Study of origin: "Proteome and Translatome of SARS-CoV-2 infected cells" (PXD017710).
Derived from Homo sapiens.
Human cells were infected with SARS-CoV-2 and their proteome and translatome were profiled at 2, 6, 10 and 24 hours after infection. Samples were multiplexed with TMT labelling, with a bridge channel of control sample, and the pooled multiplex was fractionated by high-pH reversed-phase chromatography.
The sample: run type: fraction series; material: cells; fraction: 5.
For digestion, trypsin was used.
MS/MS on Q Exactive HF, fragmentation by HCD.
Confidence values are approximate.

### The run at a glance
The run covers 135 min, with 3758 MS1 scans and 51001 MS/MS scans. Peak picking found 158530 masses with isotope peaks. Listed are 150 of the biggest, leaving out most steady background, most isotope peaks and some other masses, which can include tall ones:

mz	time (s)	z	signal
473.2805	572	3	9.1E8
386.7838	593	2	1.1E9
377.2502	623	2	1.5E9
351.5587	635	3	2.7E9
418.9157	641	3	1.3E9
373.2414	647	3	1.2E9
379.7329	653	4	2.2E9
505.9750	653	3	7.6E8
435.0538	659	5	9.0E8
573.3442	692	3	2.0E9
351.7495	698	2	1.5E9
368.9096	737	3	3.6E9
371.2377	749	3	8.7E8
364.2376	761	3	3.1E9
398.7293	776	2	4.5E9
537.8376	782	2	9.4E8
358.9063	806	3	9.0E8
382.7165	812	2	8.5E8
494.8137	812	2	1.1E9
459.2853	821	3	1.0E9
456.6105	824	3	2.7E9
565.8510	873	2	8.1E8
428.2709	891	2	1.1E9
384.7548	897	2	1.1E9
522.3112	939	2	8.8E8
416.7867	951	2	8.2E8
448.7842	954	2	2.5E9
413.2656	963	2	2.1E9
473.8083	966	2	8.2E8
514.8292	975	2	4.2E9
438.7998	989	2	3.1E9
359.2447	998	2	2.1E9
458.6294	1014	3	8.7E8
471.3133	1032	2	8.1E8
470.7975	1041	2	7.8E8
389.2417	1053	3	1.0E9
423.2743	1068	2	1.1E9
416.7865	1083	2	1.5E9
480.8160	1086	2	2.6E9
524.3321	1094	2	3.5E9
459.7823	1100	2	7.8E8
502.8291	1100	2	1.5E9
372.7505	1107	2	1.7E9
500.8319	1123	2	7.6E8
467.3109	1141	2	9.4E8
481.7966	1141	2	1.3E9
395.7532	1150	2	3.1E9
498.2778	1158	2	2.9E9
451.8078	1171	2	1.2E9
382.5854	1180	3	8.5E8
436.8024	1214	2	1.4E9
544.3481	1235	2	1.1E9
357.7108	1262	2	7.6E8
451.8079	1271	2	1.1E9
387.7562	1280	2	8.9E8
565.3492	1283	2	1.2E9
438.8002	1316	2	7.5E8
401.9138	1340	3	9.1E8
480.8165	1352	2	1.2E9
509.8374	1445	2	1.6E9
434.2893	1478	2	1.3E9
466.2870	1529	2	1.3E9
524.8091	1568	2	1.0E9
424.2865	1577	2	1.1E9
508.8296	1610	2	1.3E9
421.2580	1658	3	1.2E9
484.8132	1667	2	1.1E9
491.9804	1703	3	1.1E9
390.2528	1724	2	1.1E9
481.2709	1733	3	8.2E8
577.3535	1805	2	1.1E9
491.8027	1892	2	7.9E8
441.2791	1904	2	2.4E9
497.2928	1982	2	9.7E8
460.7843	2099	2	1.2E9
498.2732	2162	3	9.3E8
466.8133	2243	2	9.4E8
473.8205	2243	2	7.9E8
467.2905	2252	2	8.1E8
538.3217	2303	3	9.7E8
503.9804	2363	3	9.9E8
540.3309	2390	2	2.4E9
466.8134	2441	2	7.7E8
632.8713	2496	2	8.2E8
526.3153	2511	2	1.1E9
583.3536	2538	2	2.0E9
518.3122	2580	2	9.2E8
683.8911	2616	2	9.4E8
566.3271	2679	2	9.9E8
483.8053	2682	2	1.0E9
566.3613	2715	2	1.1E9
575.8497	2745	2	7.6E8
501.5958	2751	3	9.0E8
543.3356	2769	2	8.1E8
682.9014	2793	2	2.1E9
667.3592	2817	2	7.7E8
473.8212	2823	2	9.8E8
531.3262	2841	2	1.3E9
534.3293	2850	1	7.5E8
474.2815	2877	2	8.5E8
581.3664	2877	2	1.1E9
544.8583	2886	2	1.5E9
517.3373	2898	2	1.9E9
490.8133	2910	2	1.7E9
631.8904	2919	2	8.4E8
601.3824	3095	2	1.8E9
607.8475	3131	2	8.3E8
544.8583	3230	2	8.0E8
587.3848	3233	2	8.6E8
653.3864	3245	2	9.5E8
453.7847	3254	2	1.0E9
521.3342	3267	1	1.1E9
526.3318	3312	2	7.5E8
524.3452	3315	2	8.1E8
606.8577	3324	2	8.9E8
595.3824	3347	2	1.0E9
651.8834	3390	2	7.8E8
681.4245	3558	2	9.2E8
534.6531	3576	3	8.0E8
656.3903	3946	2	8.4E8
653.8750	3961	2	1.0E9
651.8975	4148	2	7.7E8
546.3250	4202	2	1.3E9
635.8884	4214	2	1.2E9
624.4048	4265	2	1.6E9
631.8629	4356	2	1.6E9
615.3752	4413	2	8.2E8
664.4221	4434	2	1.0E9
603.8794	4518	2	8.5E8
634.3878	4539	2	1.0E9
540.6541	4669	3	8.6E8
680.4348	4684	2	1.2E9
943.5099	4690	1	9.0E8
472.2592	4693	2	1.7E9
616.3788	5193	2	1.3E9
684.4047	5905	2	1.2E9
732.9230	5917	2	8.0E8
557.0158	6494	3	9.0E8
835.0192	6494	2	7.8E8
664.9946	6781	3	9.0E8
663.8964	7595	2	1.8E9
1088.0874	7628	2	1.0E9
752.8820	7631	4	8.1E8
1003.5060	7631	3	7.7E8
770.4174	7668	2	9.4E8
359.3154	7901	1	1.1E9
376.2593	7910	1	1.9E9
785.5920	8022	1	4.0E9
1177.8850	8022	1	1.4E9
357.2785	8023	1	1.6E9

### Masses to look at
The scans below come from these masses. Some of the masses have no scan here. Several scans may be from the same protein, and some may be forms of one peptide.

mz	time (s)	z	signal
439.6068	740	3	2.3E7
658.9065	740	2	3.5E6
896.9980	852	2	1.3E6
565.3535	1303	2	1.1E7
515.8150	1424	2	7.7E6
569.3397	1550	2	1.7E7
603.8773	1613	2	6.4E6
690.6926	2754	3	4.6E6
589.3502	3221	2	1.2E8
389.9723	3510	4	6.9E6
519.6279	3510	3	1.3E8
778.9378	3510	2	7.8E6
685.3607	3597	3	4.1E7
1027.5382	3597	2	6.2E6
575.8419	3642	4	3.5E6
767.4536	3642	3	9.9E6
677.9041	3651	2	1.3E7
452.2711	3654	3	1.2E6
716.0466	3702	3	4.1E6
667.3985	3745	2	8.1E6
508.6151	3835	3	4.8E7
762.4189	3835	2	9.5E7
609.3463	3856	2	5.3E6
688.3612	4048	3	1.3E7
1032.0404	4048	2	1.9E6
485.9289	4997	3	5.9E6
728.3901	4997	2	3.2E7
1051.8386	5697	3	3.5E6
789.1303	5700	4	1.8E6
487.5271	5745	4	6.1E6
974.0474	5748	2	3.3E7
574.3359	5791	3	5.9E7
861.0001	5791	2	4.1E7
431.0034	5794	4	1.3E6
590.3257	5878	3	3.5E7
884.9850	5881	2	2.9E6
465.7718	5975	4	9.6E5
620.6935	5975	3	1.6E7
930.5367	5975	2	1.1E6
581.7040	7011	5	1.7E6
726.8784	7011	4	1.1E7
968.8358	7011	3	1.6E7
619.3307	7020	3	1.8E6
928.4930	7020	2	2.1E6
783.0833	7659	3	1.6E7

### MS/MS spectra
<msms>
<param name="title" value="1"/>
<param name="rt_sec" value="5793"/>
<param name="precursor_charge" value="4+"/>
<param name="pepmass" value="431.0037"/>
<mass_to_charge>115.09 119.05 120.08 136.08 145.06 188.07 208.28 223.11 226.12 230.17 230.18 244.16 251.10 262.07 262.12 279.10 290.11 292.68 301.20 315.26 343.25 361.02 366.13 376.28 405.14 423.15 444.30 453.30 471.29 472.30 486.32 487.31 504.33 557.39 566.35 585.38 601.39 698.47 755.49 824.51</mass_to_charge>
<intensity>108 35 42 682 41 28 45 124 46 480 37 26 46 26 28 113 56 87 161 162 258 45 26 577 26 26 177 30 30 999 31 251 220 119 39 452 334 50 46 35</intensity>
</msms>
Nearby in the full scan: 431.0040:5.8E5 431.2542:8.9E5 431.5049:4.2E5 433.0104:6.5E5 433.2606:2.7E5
Putative peptide: [TMT6plex]-IELLGSYDPQK[TMT6plex]
Posterior probability: 99%
Annotated peaks:
immonium Y	136.08
int(GS)	145.06
int(SY-CO)	223.11
int(PQ)	226.12
cleaved tag	230.17
y_2-NH3++	244.16
int(SY)	251.10
int(YD)	279.10
y_3-NH3++	292.68
y_3++	301.20
a_1+	315.26
b_1+	343.25
int(SYD)	366.13
y_1+	376.28
int(GSYD)	423.15
a_2+	444.30
b_2+	472.30
y_2-H2O+	486.32
y_2-NH3+	487.31
y_2+	504.33
a_3+	557.39
b_3+	585.38
y_3+	601.39
b_4+	698.47
b_5+	755.49
b_6-H2O+	824.51

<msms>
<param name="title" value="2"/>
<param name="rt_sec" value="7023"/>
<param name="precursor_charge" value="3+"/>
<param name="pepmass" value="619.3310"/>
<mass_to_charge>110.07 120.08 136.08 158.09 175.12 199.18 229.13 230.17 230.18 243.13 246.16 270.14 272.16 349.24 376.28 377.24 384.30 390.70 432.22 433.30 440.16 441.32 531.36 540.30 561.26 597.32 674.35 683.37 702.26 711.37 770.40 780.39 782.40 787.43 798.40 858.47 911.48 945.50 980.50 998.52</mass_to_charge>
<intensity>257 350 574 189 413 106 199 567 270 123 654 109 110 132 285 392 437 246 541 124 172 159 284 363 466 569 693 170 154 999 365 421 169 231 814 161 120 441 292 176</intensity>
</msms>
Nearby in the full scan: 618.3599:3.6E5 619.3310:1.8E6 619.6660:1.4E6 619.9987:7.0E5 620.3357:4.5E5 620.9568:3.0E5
Putative peptide: [TMT6plex]-FYGNSLSAILEGEAR
Posterior probability: 99%
Annotated peaks:
immonium F	120.08
immonium Y	136.08
y_1-NH3+	158.09
y_1+	175.12
y_2-NH3+	229.13
cleaved tag	230.17
int(LE)	243.13
y_2+	246.16
int(LSA)	272.16
a_1+	349.24
b_1+	377.24
y_4+	432.22
b_2+	540.30
y_5+	561.26
b_3+	597.32
y_6+	674.35
a_4+	683.37
b_4+	711.37
y_7-NH3+	770.40
b_5-H2O+	780.39
y_7+	787.43
b_5+	798.40
y_8+	858.47
b_6+	911.48
y_9+	945.50
b_7-H2O+	980.50
b_7+	998.52

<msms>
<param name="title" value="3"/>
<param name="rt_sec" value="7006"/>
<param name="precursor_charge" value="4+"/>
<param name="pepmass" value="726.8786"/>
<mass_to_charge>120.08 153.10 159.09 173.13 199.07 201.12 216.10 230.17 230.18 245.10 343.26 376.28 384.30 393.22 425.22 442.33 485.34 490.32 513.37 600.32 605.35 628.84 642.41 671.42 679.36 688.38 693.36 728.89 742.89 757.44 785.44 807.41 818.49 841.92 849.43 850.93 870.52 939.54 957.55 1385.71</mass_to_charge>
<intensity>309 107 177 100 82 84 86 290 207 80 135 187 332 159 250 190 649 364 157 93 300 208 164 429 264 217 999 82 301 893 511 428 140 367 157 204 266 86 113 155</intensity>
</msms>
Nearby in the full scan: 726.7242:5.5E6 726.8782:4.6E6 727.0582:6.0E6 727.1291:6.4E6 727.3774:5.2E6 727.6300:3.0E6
Putative peptide: [TMT6plex]-IREYFGGFGEVESIELPM[Oxidation]DNK[TMT6plex]
Posterior probability: 99%
Annotated peaks:
immonium F	120.08
int(SI-CO)	173.13
int(SI)	201.12
cleaved tag	230.17
int(PM[Oxidation])	245.10
y_1+	376.28
y_5-CH4SO++	393.22
y_5++	425.22
y_2+	490.32
b_8++	600.32
y_3+	605.35
b_9++	628.84
y_4-CH4SO+	688.38
b_10++	693.36
b_11++	742.89
y_5-CH4SO+	785.44
b_12++	807.41
b_13-H2O++	841.92
y_5+	849.43
b_13++	850.93
b_10+	1385.71

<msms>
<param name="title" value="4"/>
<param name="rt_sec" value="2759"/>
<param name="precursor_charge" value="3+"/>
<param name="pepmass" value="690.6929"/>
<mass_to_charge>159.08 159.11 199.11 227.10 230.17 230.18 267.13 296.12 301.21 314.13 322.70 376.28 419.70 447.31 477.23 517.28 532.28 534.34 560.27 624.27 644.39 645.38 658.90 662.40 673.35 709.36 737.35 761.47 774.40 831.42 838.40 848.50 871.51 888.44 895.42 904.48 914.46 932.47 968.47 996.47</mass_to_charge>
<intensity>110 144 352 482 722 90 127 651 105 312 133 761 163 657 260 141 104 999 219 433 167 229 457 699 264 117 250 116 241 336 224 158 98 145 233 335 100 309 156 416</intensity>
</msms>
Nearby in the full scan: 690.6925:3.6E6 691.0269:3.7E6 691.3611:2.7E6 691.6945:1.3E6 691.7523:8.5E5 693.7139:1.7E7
Putative peptide: [TMT6plex]-SC[Carbamidomethyl]M[Oxidation]LTGTPESVQSAK[TMT6plex]
Posterior probability: 99%
Annotated peaks:
int(TG)	159.08
int(TP)	199.11
int(PE)	227.10
cleaved tag	230.17
int(PES-H2O)	296.12
int(PES)	314.13
y_4-H2O++	322.70
y_1+	376.28
y_2+	447.31
b_2+	477.23
y_3+	534.34
b_3-CH4SO+	560.27
b_3+	624.27
y_4-H2O+	644.39
y_4-NH3+	645.38
y_4+	662.40
b_4-CH4SO+	673.35
a_4+	709.36
b_4+	737.35
y_5+	761.47
b_5-CH4SO+	774.40
b_6-CH4SO+	831.42
b_5+	838.40
y_6+	848.50
b_6+	895.42
b_7-CH4SO+	932.47
a_7+	968.47
b_7+	996.47

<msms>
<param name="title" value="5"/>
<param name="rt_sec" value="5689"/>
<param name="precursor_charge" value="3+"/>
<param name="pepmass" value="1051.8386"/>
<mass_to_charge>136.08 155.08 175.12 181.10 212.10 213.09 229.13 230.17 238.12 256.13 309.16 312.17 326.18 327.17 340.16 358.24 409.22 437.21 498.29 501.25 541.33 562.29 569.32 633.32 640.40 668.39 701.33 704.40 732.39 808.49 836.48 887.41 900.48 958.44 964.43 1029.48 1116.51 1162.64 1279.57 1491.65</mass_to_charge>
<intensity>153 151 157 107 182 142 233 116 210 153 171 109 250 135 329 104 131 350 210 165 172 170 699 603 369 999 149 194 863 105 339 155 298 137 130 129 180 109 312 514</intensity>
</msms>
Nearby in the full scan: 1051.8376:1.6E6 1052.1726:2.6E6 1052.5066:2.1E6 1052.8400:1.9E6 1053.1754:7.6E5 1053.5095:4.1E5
Putative peptide: [TMT6plex]-M[Oxidation]GQAVPAPTGAPPGGQPDYSAAWAEYYR
Posterior probability: 99%
Annotated peaks:
immonium Y	136.08
int(PG)	155.08
y_1+	175.12
int(PGG)	212.10
int(PD)	213.09
cleaved tag	230.17
int(PTG-H2O)	238.12
int(PTG)	256.13
int(PPGG)	309.16
int(APTG)	327.17
int(PGGQ)	340.16
int(PPGGQ)	437.21
b_3-CH4SO+	498.29
y_3+	501.25
b_3+	562.29
b_4-CH4SO+	569.32
b_4+	633.32
b_5-CH4SO+	668.39
y_5+	701.33
a_5+	704.40
b_5+	732.39
b_7-CH4SO+	836.48
y_6+	887.41
b_7+	900.48
y_7+	958.44
y_17++	964.43
y_8+	1029.48
y_9+	1116.51
b_11-CH4SO+	1162.64
y_10+	1279.57
y_12+	1491.65

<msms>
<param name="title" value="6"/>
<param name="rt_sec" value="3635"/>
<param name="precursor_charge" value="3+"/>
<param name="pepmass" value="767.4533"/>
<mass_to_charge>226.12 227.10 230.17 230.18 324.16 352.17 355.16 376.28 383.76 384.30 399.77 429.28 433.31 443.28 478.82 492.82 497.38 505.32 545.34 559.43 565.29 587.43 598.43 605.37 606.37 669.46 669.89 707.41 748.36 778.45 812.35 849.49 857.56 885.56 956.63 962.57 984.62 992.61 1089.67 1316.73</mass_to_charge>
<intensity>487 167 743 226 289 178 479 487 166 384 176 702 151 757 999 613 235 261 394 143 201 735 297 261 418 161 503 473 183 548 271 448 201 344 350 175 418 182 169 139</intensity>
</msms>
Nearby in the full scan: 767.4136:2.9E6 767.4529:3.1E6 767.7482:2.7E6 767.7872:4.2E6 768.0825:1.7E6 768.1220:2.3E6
Putative peptide: [TMT6plex]-K[TMT6plex]PNSVPQELAATTEK[TMT6plex]
Posterior probability: 99%
Annotated peaks:
int(PQ)	226.12
cleaved tag	230.17
int(PQE)	355.16
y_1+	376.28
b_3++	399.77
b_4++	443.28
b_5++	492.82
y_2+	505.32
a_1+	559.43
b_1+	587.43
b_7++	605.37
y_3+	606.37
b_8++	669.89
y_4+	707.41
y_5+	778.45
y_6+	849.49
a_4+	857.56
b_4+	885.56
a_5+	956.63
y_7+	962.57
b_5+	984.62
y_10+	1316.73

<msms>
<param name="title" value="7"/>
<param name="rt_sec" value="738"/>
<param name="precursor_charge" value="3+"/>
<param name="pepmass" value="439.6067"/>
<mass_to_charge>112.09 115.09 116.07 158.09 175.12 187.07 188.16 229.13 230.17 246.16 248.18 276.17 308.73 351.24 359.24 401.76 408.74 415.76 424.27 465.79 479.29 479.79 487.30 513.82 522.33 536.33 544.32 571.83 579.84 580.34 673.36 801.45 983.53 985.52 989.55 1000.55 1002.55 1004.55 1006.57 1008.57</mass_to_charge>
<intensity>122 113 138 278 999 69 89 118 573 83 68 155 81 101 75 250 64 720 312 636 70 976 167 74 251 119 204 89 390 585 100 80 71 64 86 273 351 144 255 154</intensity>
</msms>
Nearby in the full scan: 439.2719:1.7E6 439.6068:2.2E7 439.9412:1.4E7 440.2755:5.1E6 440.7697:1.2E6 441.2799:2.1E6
Putative peptide: [TMT6plex]-GK[TMT6plex]GEQIAR
Posterior probability: 99%
Annotated peaks:
immonium R-NH3	112.09
y_1-NH3+	158.09
y_1+	175.12
y_2-NH3+	229.13
cleaved tag	230.17
y_2+	246.16
b_3++	351.24
y_3+	359.24
b_4++	415.76
b_5++	479.79
y_4+	487.30
b_6++	536.33
y_6+	673.36

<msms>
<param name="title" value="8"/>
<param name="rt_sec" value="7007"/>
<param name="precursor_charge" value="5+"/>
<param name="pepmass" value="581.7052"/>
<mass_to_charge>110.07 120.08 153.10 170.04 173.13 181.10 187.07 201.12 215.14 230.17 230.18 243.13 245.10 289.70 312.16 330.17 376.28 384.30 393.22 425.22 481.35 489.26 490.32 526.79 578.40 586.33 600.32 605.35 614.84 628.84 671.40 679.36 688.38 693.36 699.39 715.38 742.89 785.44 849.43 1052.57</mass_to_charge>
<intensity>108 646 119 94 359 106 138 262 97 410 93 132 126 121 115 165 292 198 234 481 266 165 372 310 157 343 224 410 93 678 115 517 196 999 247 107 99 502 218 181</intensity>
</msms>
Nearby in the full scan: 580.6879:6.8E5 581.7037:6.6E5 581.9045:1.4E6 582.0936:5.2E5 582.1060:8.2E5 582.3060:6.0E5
The same neutral mass as scan 3, at another charge and at about the same time. Shared peaks include scan 3's b_9++, b_10++, b_11++, y_1+, y_2+, y_3+, y_5+ and y_5++.
Putative peptide: [TMT6plex]-IREYFGGFGEVESIELPM[Oxidation]DNK[TMT6plex]
Posterior probability: 90%
Annotated peaks:
immonium F	120.08
int(SI-CO)	173.13
int(GE)	187.07
int(SI)	201.12
int(IE-CO)	215.14
cleaved tag	230.17
int(IE)	243.13
int(PM[Oxidation])	245.10
int(ESI-H2O)	312.16
int(ESI)	330.17
y_1+	376.28
y_5-CH4SO++	393.22
y_5++	425.22
b_2-H2O+	481.35
y_2+	490.32
b_7++	526.79
b_8++	600.32
y_3+	605.35
b_9++	628.84
y_4-CH4SO+	688.38
b_10++	693.36
b_11++	742.89
y_5-CH4SO+	785.44
y_5+	849.43
b_7+	1052.57

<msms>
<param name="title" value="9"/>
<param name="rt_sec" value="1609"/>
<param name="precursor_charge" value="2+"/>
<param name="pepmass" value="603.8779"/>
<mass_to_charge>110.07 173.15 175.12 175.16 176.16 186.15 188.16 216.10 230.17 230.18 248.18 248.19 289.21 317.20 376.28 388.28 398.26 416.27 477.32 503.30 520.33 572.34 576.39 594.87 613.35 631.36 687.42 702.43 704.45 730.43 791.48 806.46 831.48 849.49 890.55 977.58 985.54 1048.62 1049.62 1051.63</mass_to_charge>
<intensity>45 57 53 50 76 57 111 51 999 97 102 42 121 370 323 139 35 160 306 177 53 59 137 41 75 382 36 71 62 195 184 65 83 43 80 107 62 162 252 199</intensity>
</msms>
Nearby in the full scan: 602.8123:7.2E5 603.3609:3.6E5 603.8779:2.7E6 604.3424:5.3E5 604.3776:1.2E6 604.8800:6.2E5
Putative peptide: [TMT6plex]-SVSQVTK[TMT6plex]
Posterior probability: 99%
Annotated peaks:
int(SQ)	216.10
cleaved tag	230.17
a_1+	289.21
b_1+	317.20
y_1+	376.28
a_2+	388.28
b_2-H2O+	398.26
b_2+	416.27
y_2+	477.32
b_3+	503.30
y_3+	576.39
prec-H2O++	594.87
b_4-H2O+	613.35
b_4+	631.36
y_4-NH3+	687.42
a_5+	702.43
y_4+	704.45
b_5+	730.43
y_5+	791.48
b_6+	831.48
y_6+	890.55

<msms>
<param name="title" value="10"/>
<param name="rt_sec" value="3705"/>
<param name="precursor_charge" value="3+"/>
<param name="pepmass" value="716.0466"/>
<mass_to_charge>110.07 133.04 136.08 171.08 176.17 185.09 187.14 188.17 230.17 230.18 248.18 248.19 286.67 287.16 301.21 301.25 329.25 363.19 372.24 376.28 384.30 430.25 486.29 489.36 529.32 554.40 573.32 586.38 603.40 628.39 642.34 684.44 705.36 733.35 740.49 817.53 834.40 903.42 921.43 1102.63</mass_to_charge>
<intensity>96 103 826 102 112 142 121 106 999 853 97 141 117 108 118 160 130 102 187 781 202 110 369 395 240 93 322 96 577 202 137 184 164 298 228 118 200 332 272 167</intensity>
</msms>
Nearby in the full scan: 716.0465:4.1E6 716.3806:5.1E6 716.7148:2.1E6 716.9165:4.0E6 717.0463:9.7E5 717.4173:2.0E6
Putative peptide: [TMT6plex]-AANSC[Carbamidomethyl]TSYSGTTLNLK[TMT6plex]
Posterior probability: 99%
Annotated peaks:
immonium C(cam)	133.04
immonium Y	136.08
cleaved tag	230.17
b_1+	301.21
b_2+	372.24
y_1+	376.28
b_3+	486.29
y_2+	489.36
b_4+	573.32
y_3-NH3+	586.38
y_3+	603.40
a_5+	705.36
b_5+	733.35
y_5+	817.53
b_6+	834.40
b_7-H2O+	903.42
b_7+	921.43

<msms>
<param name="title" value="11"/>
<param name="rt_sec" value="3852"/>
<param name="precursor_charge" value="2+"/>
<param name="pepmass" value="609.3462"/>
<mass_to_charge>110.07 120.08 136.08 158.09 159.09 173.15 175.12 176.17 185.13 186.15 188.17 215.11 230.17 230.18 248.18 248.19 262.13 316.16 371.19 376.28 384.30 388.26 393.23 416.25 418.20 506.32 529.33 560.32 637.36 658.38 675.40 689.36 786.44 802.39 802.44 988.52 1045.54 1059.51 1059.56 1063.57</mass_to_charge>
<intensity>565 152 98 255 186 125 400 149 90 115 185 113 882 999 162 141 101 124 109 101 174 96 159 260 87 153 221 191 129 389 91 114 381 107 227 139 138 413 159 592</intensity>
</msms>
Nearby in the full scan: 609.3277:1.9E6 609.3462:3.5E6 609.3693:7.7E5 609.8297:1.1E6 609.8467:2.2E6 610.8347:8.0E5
Putative peptide: [TMT6plex]-WIEQVTGR
Posterior probability: 99%
Annotated peaks:
y_1-NH3+	158.09
immonium W	159.09
y_1+	175.12
y_2-NH3+	215.11
cleaved tag	230.17
y_3-NH3+	316.16
int(IEQ)	371.19
a_1+	388.26
b_1+	416.25
b_2+	529.33
y_5+	560.32
b_3+	658.38
y_6+	689.36
b_4+	786.44
y_7+	802.44

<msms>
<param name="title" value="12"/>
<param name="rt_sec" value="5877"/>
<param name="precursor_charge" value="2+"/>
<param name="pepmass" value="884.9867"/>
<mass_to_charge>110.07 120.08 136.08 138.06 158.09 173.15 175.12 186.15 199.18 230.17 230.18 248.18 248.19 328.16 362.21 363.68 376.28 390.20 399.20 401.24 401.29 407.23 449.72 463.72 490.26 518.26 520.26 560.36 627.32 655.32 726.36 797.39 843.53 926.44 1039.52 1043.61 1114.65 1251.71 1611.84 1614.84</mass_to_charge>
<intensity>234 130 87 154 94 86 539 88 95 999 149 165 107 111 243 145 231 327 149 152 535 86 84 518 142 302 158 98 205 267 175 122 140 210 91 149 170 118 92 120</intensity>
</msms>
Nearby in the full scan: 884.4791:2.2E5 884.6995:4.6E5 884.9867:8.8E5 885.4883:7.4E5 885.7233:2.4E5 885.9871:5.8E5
Putative peptide: [TMT6plex]-C[Carbamidomethyl]QHAAEIITDLLR
Posterior probability: 99%
Annotated peaks:
immonium H	110.07
y_1-NH3+	158.09
y_1+	175.12
cleaved tag	230.17
a_1+	362.21
b_1+	390.20
y_3+	401.29
b_6++	463.72
a_2+	490.26
b_2+	518.26
b_7++	520.26
b_9++	627.32
b_3+	655.32
b_4+	726.36
b_5+	797.39
y_7+	843.53
b_6+	926.44
b_7+	1039.52
y_9+	1043.61
y_10+	1114.65
y_11+	1251.71

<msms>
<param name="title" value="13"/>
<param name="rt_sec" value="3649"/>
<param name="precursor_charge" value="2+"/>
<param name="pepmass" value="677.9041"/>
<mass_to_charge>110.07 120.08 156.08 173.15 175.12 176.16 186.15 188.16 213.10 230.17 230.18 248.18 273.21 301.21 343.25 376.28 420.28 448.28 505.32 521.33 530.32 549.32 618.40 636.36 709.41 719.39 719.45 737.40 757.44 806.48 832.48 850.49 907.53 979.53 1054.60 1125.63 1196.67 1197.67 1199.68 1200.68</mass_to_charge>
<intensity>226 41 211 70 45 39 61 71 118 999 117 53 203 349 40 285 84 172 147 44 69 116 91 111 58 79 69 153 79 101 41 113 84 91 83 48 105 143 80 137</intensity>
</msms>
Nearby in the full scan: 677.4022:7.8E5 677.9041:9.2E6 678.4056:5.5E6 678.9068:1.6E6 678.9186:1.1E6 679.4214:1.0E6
Putative peptide: [TMT6plex]-AFTSTLEK[TMT6plex]
Posterior probability: 99%
Annotated peaks:
immonium F	120.08
cleaved tag	230.17
a_1+	273.21
b_1+	301.21
y_1+	376.28
a_2+	420.28
b_2+	448.28
y_2+	505.32
a_3+	521.33
b_3+	549.32
y_3+	618.40
b_4+	636.36
a_5+	709.41
b_5-H2O+	719.39
y_4+	719.45
b_5+	737.40
y_5+	806.48
b_6-H2O+	832.48
b_6+	850.49
y_6+	907.53
b_7+	979.53
y_7+	1054.60

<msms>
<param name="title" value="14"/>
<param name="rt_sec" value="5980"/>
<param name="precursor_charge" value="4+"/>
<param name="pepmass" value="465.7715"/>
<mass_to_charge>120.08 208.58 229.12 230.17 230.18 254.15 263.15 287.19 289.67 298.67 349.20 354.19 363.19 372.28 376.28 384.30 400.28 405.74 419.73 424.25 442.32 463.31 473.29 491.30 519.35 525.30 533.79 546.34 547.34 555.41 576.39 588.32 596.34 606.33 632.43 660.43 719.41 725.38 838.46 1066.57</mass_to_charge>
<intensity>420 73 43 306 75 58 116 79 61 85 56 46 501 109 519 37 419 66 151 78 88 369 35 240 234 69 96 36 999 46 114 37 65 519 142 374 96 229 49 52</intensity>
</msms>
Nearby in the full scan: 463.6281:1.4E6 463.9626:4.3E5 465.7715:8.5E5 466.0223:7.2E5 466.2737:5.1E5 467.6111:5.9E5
Putative peptide: [TMT6plex]-GHTAEILDFALSK[TMT6plex]
Posterior probability: 99%
Annotated peaks:
immonium F	120.08
int(LD)	229.12
cleaved tag	230.17
b_3-H2O++	254.15
b_3++	263.15
b_1+	287.19
b_4-H2O++	289.67
b_4++	298.67
b_5-H2O++	354.19
b_5++	363.19
y_1+	376.28
b_6++	419.73
b_2+	424.25
y_2+	463.31
b_3+	525.30
b_8++	533.79
y_3+	576.39
b_4+	596.34
b_5+	725.38
b_6+	838.46
b_8+	1066.57

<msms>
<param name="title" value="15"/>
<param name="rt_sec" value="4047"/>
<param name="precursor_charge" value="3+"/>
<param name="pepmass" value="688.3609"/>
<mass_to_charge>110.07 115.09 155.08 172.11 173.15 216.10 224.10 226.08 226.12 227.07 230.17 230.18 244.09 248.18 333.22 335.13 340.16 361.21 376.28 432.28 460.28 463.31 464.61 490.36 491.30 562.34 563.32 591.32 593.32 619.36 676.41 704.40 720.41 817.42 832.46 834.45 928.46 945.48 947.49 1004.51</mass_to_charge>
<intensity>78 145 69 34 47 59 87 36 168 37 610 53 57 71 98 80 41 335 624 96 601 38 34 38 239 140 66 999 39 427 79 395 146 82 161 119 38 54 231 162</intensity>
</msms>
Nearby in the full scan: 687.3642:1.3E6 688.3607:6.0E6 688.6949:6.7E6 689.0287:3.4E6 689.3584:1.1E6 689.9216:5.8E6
Putative peptide: [TMT6plex]-MVMIQDGPQNTGADK[TMT6plex]
Posterior probability: 99%
Annotated peaks:
int(GP)	155.08
int(NT)	216.10
int(PQ)	226.12
cleaved tag	230.17
int(QD)	244.09
a_1+	333.22
int(PQN)	340.16
b_1+	361.21
y_1+	376.28
a_2+	432.28
b_2+	460.28
y_2+	491.30
y_3+	562.34
a_3+	563.32
b_3+	591.32
y_4+	619.36
a_4+	676.41
b_4+	704.40
y_5+	720.41
y_6-NH3+	817.42
b_5+	832.46
y_6+	834.45
y_7-NH3+	945.48
b_6+	947.49
b_7+	1004.51

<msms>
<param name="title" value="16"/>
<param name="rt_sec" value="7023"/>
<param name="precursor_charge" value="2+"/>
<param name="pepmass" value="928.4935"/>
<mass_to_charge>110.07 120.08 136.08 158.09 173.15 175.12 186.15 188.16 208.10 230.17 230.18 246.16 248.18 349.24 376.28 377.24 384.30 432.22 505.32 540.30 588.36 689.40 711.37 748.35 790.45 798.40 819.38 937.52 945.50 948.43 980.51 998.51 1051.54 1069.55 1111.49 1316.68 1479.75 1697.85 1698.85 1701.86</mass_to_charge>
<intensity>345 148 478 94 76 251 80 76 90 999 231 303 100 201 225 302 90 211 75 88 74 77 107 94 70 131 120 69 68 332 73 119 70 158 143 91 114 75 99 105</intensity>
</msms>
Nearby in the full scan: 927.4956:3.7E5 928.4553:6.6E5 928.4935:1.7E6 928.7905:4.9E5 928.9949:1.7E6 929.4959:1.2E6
The same neutral mass as scan 2, at another charge and at about the same time. Shared peaks include that scan's b_2+, b_4+, b_5+, b_7+, y_1+, y_2+, y_4+ and y_9+.
Putative peptide: [TMT6plex]-FYGNSLSAILEGEAR
Posterior probability: 99%
Annotated peaks:
immonium F	120.08
immonium Y	136.08
y_1-NH3+	158.09
y_1+	175.12
cleaved tag	230.17
y_2+	246.16
a_1+	349.24
b_1+	377.24
y_4+	432.22
b_2+	540.30
b_4+	711.37
b_5+	798.40
y_9+	945.50
b_7-H2O+	980.51
b_7+	998.51
b_8-H2O+	1051.54
b_8+	1069.55
y_13+	1316.68
y_14+	1479.75

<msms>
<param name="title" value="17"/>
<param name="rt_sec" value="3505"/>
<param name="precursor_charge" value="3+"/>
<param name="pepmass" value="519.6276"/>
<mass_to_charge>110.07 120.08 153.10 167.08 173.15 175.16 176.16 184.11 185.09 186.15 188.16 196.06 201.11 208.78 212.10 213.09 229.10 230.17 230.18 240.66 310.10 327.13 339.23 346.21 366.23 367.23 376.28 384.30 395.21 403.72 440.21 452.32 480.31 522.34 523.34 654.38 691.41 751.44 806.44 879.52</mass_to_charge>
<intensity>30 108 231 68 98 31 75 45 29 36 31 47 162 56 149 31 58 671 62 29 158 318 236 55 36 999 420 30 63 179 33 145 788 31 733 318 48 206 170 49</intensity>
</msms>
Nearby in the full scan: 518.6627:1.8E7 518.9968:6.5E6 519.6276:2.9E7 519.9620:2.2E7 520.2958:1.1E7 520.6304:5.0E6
Putative peptide: [TMT6plex]-HLPNDPMFK[TMT6plex]
Posterior probability: 99%
Annotated peaks:
immonium H	110.07
immonium F	120.08
int(PN-CO)	184.11
int(DP-CO)	185.09
int(PM-CO)	201.11
int(PN)	212.10
int(DP)	213.09
int(PM)	229.10
cleaved tag	230.17
b_2++	240.66
int(PND)	327.13
a_1+	339.23
b_4++	346.21
b_1+	367.23
y_1+	376.28
b_5-NH3++	395.21
b_5++	403.72
int(LPND)	440.21
a_2+	452.32
b_2+	480.31
y_2+	523.34
y_3+	654.38
b_4+	691.41
y_4+	751.44
b_5+	806.44

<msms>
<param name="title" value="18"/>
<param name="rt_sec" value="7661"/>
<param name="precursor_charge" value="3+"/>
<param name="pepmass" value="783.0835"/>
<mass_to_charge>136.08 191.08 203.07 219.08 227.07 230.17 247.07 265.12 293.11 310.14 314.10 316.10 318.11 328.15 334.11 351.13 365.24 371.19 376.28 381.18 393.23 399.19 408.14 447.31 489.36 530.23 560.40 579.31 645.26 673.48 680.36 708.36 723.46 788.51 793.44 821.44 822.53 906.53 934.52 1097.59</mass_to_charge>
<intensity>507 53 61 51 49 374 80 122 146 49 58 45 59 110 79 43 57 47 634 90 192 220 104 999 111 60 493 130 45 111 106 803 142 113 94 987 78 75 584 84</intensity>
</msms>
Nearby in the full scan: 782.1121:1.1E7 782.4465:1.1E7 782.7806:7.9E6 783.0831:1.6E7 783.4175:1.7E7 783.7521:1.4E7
Putative peptide: [TMT6plex]-YWELIYEDSMDLIAK[TMT6plex]
Posterior probability: 99%
Annotated peaks:
immonium Y	136.08
int(SM-CO)	191.08
int(DS)	203.07
int(SM)	219.08
cleaved tag	230.17
int(MD)	247.07
int(YE-CO)	265.12
int(YE)	293.11
int(DSM-H2O)	316.10
int(DSM)	334.11
a_1+	365.24
y_1+	376.28
b_1+	393.23
int(YED)	408.14
y_2+	447.31
y_3+	560.40
b_2+	579.31
y_4+	673.48
a_3+	680.36
b_3+	708.36
y_5+	788.51
a_4+	793.44
b_4+	821.44
a_5+	906.53
b_5+	934.52
b_6+	1097.59

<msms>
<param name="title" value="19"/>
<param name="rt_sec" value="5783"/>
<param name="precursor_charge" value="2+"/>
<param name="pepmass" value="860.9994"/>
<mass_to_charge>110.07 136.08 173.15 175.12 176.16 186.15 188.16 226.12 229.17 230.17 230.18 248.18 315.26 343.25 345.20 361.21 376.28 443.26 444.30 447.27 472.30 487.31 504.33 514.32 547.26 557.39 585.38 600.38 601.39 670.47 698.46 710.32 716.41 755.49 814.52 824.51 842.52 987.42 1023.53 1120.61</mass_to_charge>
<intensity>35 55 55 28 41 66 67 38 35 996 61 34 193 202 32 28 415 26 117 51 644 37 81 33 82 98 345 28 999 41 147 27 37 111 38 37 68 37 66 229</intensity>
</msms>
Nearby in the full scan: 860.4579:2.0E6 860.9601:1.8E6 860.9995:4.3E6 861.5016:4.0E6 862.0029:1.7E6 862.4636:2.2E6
The same neutral mass as scan 1, in a different charge state and at about the same time. Shared peaks include scan 1's b_1+, b_2+, b_3+, b_4+, b_5+, y_1+, y_2+ and y_3+.
Putative peptide: [TMT6plex]-IELLGSYDPQK[TMT6plex]
Posterior probability: 99%
Annotated peaks:
immonium Y	136.08
int(PQ)	226.12
cleaved tag	230.17
a_1+	315.26
b_1+	343.25
y_1+	376.28
a_2+	444.30
b_2+	472.30
y_2-NH3+	487.31
y_2+	504.33
a_3+	557.39
b_3+	585.38
y_3+	601.39
a_4+	670.47
b_4+	698.46
y_4+	716.41
b_5+	755.49
a_6+	814.52
b_6-H2O+	824.51
b_6+	842.52
y_7+	1023.53
b_8+	1120.61

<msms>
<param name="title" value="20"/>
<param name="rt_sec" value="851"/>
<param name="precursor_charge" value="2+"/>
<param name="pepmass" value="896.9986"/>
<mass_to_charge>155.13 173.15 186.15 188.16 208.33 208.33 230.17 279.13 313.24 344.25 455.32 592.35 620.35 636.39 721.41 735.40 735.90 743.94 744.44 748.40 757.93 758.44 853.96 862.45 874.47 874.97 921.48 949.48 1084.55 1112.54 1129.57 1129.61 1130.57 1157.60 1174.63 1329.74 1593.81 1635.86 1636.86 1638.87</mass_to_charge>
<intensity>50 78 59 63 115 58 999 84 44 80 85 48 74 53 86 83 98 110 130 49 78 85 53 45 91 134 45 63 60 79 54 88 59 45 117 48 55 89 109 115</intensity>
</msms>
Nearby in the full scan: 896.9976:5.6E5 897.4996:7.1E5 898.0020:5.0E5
Putative peptide: none found

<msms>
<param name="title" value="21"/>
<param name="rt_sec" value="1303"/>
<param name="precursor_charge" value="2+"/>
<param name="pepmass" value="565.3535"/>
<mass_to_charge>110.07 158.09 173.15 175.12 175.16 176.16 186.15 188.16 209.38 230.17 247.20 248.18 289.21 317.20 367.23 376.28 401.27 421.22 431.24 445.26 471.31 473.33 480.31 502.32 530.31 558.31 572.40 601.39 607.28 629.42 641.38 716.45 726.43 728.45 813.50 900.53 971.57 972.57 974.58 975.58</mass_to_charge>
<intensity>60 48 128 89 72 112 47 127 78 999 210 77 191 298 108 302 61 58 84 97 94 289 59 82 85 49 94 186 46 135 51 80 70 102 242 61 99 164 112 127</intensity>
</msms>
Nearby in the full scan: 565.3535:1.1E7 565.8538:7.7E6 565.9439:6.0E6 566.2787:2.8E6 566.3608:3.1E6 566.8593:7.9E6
Putative peptide: [TMT6plex]-SPSGPVK[TMT6plex]
Posterior probability: 98%
Annotated peaks:
cleaved tag	230.17
a_1+	289.21
b_1+	317.20
y_1+	376.28
a_4+	530.31
b_4+	558.31
y_3+	572.40
y_4+	629.42
y_5+	716.45
y_6+	813.50

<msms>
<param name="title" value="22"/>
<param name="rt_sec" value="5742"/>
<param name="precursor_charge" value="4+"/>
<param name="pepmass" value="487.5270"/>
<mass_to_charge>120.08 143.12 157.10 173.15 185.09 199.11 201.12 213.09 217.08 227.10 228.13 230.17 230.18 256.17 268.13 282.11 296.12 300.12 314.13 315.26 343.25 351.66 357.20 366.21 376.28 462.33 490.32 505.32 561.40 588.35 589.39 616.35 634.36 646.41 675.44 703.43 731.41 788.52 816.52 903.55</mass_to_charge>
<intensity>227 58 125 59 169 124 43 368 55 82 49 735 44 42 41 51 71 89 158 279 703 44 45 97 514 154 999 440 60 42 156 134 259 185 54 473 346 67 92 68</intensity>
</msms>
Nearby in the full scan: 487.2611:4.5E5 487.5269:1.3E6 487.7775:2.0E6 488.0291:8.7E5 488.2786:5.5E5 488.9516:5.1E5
Putative peptide: [TMT6plex]-IFVGGLSPDTPEEK[TMT6plex]
Posterior probability: 99%
Annotated peaks:
immonium F	120.08
int(VG)	157.10
int(SP)	185.09
int(TP)	199.11
int(LS)	201.12
int(PD)	213.09
int(DT)	217.08
int(PE)	227.10
int(GGL)	228.13
cleaved tag	230.17
int(SPD-H2O)	282.11
int(PDT-H2O)	296.12
int(SPD)	300.12
int(PDT)	314.13
a_1+	315.26
b_1+	343.25
y_4-H2O++	357.20
y_4++	366.21
y_1+	376.28
a_2+	462.33
b_2+	490.32
y_2+	505.32
a_3+	561.40
b_3+	589.39
y_3-H2O+	616.35
y_3+	634.36
b_4+	646.41
a_5+	675.44
b_5+	703.43
y_4+	731.41
a_6+	788.52
b_6+	816.52
b_7+	903.55

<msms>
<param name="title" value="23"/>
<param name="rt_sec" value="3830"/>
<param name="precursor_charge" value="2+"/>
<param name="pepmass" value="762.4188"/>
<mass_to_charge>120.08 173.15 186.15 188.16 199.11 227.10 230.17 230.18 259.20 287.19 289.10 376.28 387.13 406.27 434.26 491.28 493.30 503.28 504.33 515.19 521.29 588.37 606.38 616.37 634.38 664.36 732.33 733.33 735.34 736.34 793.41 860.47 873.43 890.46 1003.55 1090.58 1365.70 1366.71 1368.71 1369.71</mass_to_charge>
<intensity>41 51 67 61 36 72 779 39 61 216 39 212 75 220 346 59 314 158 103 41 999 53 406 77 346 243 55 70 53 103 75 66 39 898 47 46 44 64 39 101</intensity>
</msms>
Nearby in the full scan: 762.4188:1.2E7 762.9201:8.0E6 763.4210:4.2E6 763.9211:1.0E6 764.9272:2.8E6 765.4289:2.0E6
Putative peptide: [TMT6plex]-GFSIPEC[Carbamidomethyl]QK[TMT6plex]
Posterior probability: 99%
Annotated peaks:
immonium F	120.08
int(PE-CO)	199.11
int(PE)	227.10
cleaved tag	230.17
a_1+	259.20
b_1+	287.19
int(C[Carbamidomethyl]Q)	289.10
y_1+	376.28
int(PEC[Carbamidomethyl])	387.13
a_2+	406.27
b_2+	434.26
a_3+	493.30
b_3-H2O+	503.28
y_2+	504.33
int(PEC[Carbamidomethyl]Q)	515.19
b_3+	521.29
a_4+	606.38
b_4-H2O+	616.37
b_4+	634.38
y_3+	664.36
y_4+	793.41
b_6+	860.47
y_5-NH3+	873.43
y_5+	890.46
y_6+	1003.55
y_7+	1090.58

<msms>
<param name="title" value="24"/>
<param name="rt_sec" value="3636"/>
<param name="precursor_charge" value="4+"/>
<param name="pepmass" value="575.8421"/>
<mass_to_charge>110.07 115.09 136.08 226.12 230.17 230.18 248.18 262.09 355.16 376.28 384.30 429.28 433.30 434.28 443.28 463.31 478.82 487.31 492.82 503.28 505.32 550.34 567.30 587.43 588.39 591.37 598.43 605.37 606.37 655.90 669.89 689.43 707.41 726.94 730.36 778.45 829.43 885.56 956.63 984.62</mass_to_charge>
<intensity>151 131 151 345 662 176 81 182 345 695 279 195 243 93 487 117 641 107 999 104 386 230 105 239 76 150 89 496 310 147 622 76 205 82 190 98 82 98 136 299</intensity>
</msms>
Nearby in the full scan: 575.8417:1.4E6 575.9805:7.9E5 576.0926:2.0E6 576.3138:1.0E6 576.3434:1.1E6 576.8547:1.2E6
Same neutral mass as scan 6, in a different charge state and at about the same time. The peaks in common include scan 6's b_5++, b_7++, b_8++, y_1+, y_2+, y_3+, y_4+ and y_5+.
Putative peptide: [TMT6plex]-K[TMT6plex]PNSVPQELAATTEK[TMT6plex]
Posterior probability: 99%
Annotated peaks:
int(PQ)	226.12
cleaved tag	230.17
int(PQE)	355.16
y_1+	376.28
b_4-H2O++	434.28
b_4++	443.28
y_2-H2O+	487.31
b_5++	492.82
y_2+	505.32
b_1+	587.43
b_7++	605.37
y_3+	606.37
b_8++	669.89
y_4+	707.41
y_5+	778.45
b_4+	885.56
a_5+	956.63
b_5+	984.62

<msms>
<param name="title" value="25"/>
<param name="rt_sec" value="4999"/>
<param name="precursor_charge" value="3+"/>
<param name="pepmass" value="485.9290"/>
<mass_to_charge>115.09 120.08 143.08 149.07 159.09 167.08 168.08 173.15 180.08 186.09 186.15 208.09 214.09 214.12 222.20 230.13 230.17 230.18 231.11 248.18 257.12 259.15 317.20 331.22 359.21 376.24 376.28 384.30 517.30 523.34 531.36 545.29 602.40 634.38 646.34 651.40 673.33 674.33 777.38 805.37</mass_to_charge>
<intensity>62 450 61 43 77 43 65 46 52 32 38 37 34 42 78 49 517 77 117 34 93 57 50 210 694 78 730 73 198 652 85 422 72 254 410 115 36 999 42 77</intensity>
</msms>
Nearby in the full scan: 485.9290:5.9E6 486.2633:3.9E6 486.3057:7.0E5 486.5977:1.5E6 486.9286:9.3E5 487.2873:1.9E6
Putative peptide: [TMT6plex]-EWEMQFK[TMT6plex]
Posterior probability: 99%
Annotated peaks:
immonium F	120.08
immonium W	159.09
cleaved tag	230.17
a_1+	331.22
b_1+	359.21
y_1+	376.28
a_2+	517.30
y_2+	523.34
b_2+	545.29
y_3-NH3+	634.38
a_3+	646.34
y_3+	651.40
b_3+	674.33
a_4+	777.38
b_4+	805.37

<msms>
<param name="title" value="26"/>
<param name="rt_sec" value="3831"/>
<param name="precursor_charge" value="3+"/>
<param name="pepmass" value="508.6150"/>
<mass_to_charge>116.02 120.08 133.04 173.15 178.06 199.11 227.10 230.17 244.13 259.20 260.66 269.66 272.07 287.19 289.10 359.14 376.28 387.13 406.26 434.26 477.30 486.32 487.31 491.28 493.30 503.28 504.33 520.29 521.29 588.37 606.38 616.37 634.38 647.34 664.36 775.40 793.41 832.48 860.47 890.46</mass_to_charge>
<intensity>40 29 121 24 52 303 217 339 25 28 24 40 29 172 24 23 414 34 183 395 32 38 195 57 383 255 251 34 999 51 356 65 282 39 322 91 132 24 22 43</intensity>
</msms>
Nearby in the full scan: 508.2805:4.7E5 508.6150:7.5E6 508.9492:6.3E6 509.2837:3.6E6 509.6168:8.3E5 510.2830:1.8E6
Same neutral mass as scan 23, in a different charge state and at about the same time. The peaks in common include that scan's b_3+, b_4+, b_6+, y_1+, y_2+, y_3+, y_4+ and y_5+.
Putative peptide: [TMT6plex]-GFSIPEC[Carbamidomethyl]QK[TMT6plex]
Posterior probability: 99%
Annotated peaks:
immonium F	120.08
immonium C(cam)	133.04
int(PE-CO)	199.11
int(PE)	227.10
cleaved tag	230.17
a_1+	259.20
b_1+	287.19
int(C[Carbamidomethyl]Q)	289.10
y_1+	376.28
int(PEC[Carbamidomethyl])	387.13
a_2+	406.26
b_2+	434.26
y_2-H2O+	486.32
y_2-NH3+	487.31
a_3+	493.30
b_3-H2O+	503.28
y_2+	504.33
b_3+	521.29
a_4+	606.38
b_4-H2O+	616.37
b_4+	634.38
y_3-NH3+	647.34
y_3+	664.36
y_4-H2O+	775.40
y_4+	793.41
a_6+	832.48
b_6+	860.47
y_5+	890.46

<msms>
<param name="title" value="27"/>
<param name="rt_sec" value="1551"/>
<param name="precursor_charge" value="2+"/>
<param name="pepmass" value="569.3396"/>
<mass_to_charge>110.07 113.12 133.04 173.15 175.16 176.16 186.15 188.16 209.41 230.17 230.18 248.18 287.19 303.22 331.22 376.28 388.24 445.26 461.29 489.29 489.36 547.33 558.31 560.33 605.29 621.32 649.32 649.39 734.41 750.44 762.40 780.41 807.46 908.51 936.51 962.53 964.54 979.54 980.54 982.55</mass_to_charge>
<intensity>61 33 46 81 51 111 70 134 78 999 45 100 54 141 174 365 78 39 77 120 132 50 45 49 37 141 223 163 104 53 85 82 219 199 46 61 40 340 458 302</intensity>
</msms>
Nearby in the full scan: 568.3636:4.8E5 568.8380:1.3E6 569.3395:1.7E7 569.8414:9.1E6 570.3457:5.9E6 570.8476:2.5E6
Putative peptide: none found

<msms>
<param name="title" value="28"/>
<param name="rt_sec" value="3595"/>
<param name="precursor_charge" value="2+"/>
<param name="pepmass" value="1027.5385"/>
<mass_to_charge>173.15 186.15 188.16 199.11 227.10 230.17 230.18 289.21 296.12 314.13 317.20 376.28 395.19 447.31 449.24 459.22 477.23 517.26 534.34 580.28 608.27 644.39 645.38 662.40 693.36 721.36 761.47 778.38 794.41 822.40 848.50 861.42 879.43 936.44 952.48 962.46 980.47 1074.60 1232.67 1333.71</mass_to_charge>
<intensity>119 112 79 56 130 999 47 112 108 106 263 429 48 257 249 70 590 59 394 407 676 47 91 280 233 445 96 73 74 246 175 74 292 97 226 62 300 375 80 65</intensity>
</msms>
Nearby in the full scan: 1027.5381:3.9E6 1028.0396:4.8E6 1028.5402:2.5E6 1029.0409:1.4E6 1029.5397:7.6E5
Relative to scan 4, this peptide measures about 15.99 Da lighter. The peaks in common include scan 4's b_2+, y_1+, y_2+, y_3+, y_4+, y_5+ and y_6+. Moved by the same mass: scan 4's b_3+ to 608.27, b_4+ to 721.36, b_5+ to 822.40, b_6+ to 879.43, b_7+ to 980.47.
Putative peptide: [TMT6plex]-SC[Carbamidomethyl]MLTGTPESVQSAK[TMT6plex]
Posterior probability: 99%
Annotated peaks:
int(TP)	199.11
int(PE)	227.10
cleaved tag	230.17
a_1+	289.21
int(PES-H2O)	296.12
int(PES)	314.13
b_1+	317.20
y_1+	376.28
y_2+	447.31
a_2+	449.24
b_2-H2O+	459.22
b_2+	477.23
y_3+	534.34
a_3+	580.28
b_3+	608.27
y_4-H2O+	644.39
y_4-NH3+	645.38
y_4+	662.40
a_4+	693.36
b_4+	721.36
y_5+	761.47
a_5+	794.41
b_5+	822.40
y_6+	848.50
b_6-H2O+	861.42
b_6+	879.43
a_7+	952.48
b_7-H2O+	962.46
b_7+	980.47
y_8+	1074.60
y_10+	1232.67
y_11+	1333.71

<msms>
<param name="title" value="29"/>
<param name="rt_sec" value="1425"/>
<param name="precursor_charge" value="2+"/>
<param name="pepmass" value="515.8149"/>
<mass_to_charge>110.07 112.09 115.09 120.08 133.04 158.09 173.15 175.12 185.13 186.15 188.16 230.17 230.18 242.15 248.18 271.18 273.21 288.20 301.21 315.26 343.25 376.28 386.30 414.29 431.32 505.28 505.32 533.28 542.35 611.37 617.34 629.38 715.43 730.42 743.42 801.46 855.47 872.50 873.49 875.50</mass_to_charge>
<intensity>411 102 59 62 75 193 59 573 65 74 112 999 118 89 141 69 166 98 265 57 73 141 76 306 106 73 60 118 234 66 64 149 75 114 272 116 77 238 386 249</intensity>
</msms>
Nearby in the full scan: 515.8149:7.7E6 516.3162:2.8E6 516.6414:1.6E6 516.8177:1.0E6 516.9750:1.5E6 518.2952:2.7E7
Putative peptide: [TMT6plex]-ALQSNLR
Posterior probability: 98%
Annotated peaks:
immonium R-NH3	112.09
y_1-NH3+	158.09
y_1+	175.12
cleaved tag	230.17
y_2-NH3+	271.18
a_1+	273.21
y_2+	288.20
b_1+	301.21
a_2+	386.30
b_2+	414.29
b_3+	542.35
b_4-H2O+	611.37
y_5+	617.34
b_4+	629.38
a_5+	715.43
y_6+	730.42
b_5+	743.42

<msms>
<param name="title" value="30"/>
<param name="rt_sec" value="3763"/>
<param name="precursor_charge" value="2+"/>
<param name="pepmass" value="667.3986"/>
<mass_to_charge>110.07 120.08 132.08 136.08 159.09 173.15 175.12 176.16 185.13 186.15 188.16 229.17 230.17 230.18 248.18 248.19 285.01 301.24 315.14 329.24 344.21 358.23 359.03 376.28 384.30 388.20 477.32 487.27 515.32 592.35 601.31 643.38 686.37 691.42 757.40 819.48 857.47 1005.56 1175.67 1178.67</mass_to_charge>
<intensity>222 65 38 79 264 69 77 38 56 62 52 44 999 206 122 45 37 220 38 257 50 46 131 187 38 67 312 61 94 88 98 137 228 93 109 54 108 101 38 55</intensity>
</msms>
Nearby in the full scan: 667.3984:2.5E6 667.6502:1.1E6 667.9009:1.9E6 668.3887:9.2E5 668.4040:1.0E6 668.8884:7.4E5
Putative peptide: [TMT6plex]-VWQVDTK[TMT6plex]
Posterior probability: 99%
Annotated peaks:
immonium W	159.09
cleaved tag	230.17
a_1+	301.24
b_1+	329.24
y_1+	376.28
y_2+	477.32
b_2+	515.32
y_3+	592.35
b_3+	643.38
y_4+	691.42
y_5+	819.48
b_5+	857.47
y_6+	1005.56

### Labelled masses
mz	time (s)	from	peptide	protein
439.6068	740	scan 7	[TMT6plex]-GK[TMT6plex]GEQIAR	RAB10
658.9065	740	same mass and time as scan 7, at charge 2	[TMT6plex]-GK[TMT6plex]GEQIAR	RAB10
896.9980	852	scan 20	no label	-
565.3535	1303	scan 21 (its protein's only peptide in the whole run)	[TMT6plex]-SPSGPVK[TMT6plex]	C2orf49 (rests on one peptide)
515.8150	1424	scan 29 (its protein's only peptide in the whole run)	[TMT6plex]-ALQSNLR	DOP1B (rests on one peptide)
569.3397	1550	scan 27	no label	-
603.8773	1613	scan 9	[TMT6plex]-SVSQVTK[TMT6plex]	TPX2
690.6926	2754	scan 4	[TMT6plex]-SC[Carbamidomethyl]M[Oxidation]LTGTPESVQSAK[TMT6plex]	FUBP1
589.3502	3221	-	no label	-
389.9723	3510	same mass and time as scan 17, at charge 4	[TMT6plex]-HLPNDPMFK[TMT6plex]	CS
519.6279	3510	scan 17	[TMT6plex]-HLPNDPMFK[TMT6plex]	CS
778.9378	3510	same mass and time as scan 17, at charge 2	[TMT6plex]-HLPNDPMFK[TMT6plex]	CS
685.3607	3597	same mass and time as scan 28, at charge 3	[TMT6plex]-SC[Carbamidomethyl]MLTGTPESVQSAK[TMT6plex]	FUBP1
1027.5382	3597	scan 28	[TMT6plex]-SC[Carbamidomethyl]MLTGTPESVQSAK[TMT6plex]	FUBP1
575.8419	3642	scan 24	[TMT6plex]-K[TMT6plex]PNSVPQELAATTEK[TMT6plex]	LIMCH1
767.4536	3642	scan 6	[TMT6plex]-K[TMT6plex]PNSVPQELAATTEK[TMT6plex]	LIMCH1
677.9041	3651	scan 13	[TMT6plex]-AFTSTLEK[TMT6plex]	KIAA2013
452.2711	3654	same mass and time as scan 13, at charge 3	[TMT6plex]-AFTSTLEK[TMT6plex]	KIAA2013
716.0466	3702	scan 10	[TMT6plex]-AANSC[Carbamidomethyl]TSYSGTTLNLK[TMT6plex]	LIMCH1
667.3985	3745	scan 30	[TMT6plex]-VWQVDTK[TMT6plex]	AAMP
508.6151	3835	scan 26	[TMT6plex]-GFSIPEC[Carbamidomethyl]QK[TMT6plex]	CS
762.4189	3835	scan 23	[TMT6plex]-GFSIPEC[Carbamidomethyl]QK[TMT6plex]	CS
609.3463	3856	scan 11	[TMT6plex]-WIEQVTGR	LIMCH1
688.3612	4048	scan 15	[TMT6plex]-MVMIQDGPQNTGADK[TMT6plex]	FUBP1
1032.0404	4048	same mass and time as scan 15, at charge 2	[TMT6plex]-MVMIQDGPQNTGADK[TMT6plex]	FUBP1
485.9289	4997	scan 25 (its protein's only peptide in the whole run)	[TMT6plex]-EWEMQFK[TMT6plex]	PGRMC2 (rests on one peptide)
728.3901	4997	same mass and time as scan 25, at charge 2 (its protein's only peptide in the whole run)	[TMT6plex]-EWEMQFK[TMT6plex]	PGRMC2 (rests on one peptide)
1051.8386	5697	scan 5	[TMT6plex]-M[Oxidation]GQAVPAPTGAPPGGQPDYSAAWAEYYR	FUBP1
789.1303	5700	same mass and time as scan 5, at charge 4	[TMT6plex]-M[Oxidation]GQAVPAPTGAPPGGQPDYSAAWAEYYR	FUBP1
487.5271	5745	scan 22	[TMT6plex]-IFVGGLSPDTPEEK[TMT6plex]	HNRNPD
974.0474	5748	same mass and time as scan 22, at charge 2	[TMT6plex]-IFVGGLSPDTPEEK[TMT6plex]	HNRNPD
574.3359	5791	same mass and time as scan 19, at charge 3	[TMT6plex]-IELLGSYDPQK[TMT6plex]	ACP1
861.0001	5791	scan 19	[TMT6plex]-IELLGSYDPQK[TMT6plex]	ACP1
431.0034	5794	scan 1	[TMT6plex]-IELLGSYDPQK[TMT6plex]	ACP1
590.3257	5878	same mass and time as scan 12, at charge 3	[TMT6plex]-C[Carbamidomethyl]QHAAEIITDLLR	FUBP1
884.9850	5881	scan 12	[TMT6plex]-C[Carbamidomethyl]QHAAEIITDLLR	FUBP1
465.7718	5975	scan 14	[TMT6plex]-GHTAEILDFALSK[TMT6plex]	AAMP
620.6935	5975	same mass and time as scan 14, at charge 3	[TMT6plex]-GHTAEILDFALSK[TMT6plex]	AAMP
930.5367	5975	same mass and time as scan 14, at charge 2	[TMT6plex]-GHTAEILDFALSK[TMT6plex]	AAMP
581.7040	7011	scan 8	[TMT6plex]-IREYFGGFGEVESIELPM[Oxidation]DNK[TMT6plex]	HNRNPD
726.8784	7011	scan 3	[TMT6plex]-IREYFGGFGEVESIELPM[Oxidation]DNK[TMT6plex]	HNRNPD
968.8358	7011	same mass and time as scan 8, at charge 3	[TMT6plex]-IREYFGGFGEVESIELPM[Oxidation]DNK[TMT6plex]	HNRNPD
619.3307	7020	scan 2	[TMT6plex]-FYGNSLSAILEGEAR	OSBPL8
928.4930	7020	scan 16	[TMT6plex]-FYGNSLSAILEGEAR	OSBPL8
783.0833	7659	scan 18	[TMT6plex]-YWELIYEDSMDLIAK[TMT6plex]	CS

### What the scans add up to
- Scans 3, 8 and 22: 2 peptides of Heterogeneous nuclear ribonucleoprotein D0 (HNRNPD, Q14103). These scans cover residues 184-218 of its 355 residues.
- Scans 4, 5, 12, 15 and 28: 4 peptides of Far upstream element-binding protein 1 (FUBP1, Q96AE4). These scans cover residues 147-161, 219-233, 332-344 and 593-620 of its 644 residues.
- Scans 6, 10, 11 and 24: 3 peptides of LIM and calponin homology domains-containing protein 1 (LIMCH1, Q9UPQ0). These scans cover residues 30-37, 136-151 and 618-632 of its 1083 residues.
- Scans 14 and 30: 2 peptides of Angio-associated migratory cell protein (AAMP, Q13685). These scans cover residues 160-166 and 398-410 of its 434 residues.
- Scans 17, 18, 23 and 26: 3 peptides of Citrate synthase, mitochondrial (CS, O75390). These scans cover residues 95-103, 194-208 and 367-375 of its 466 residues.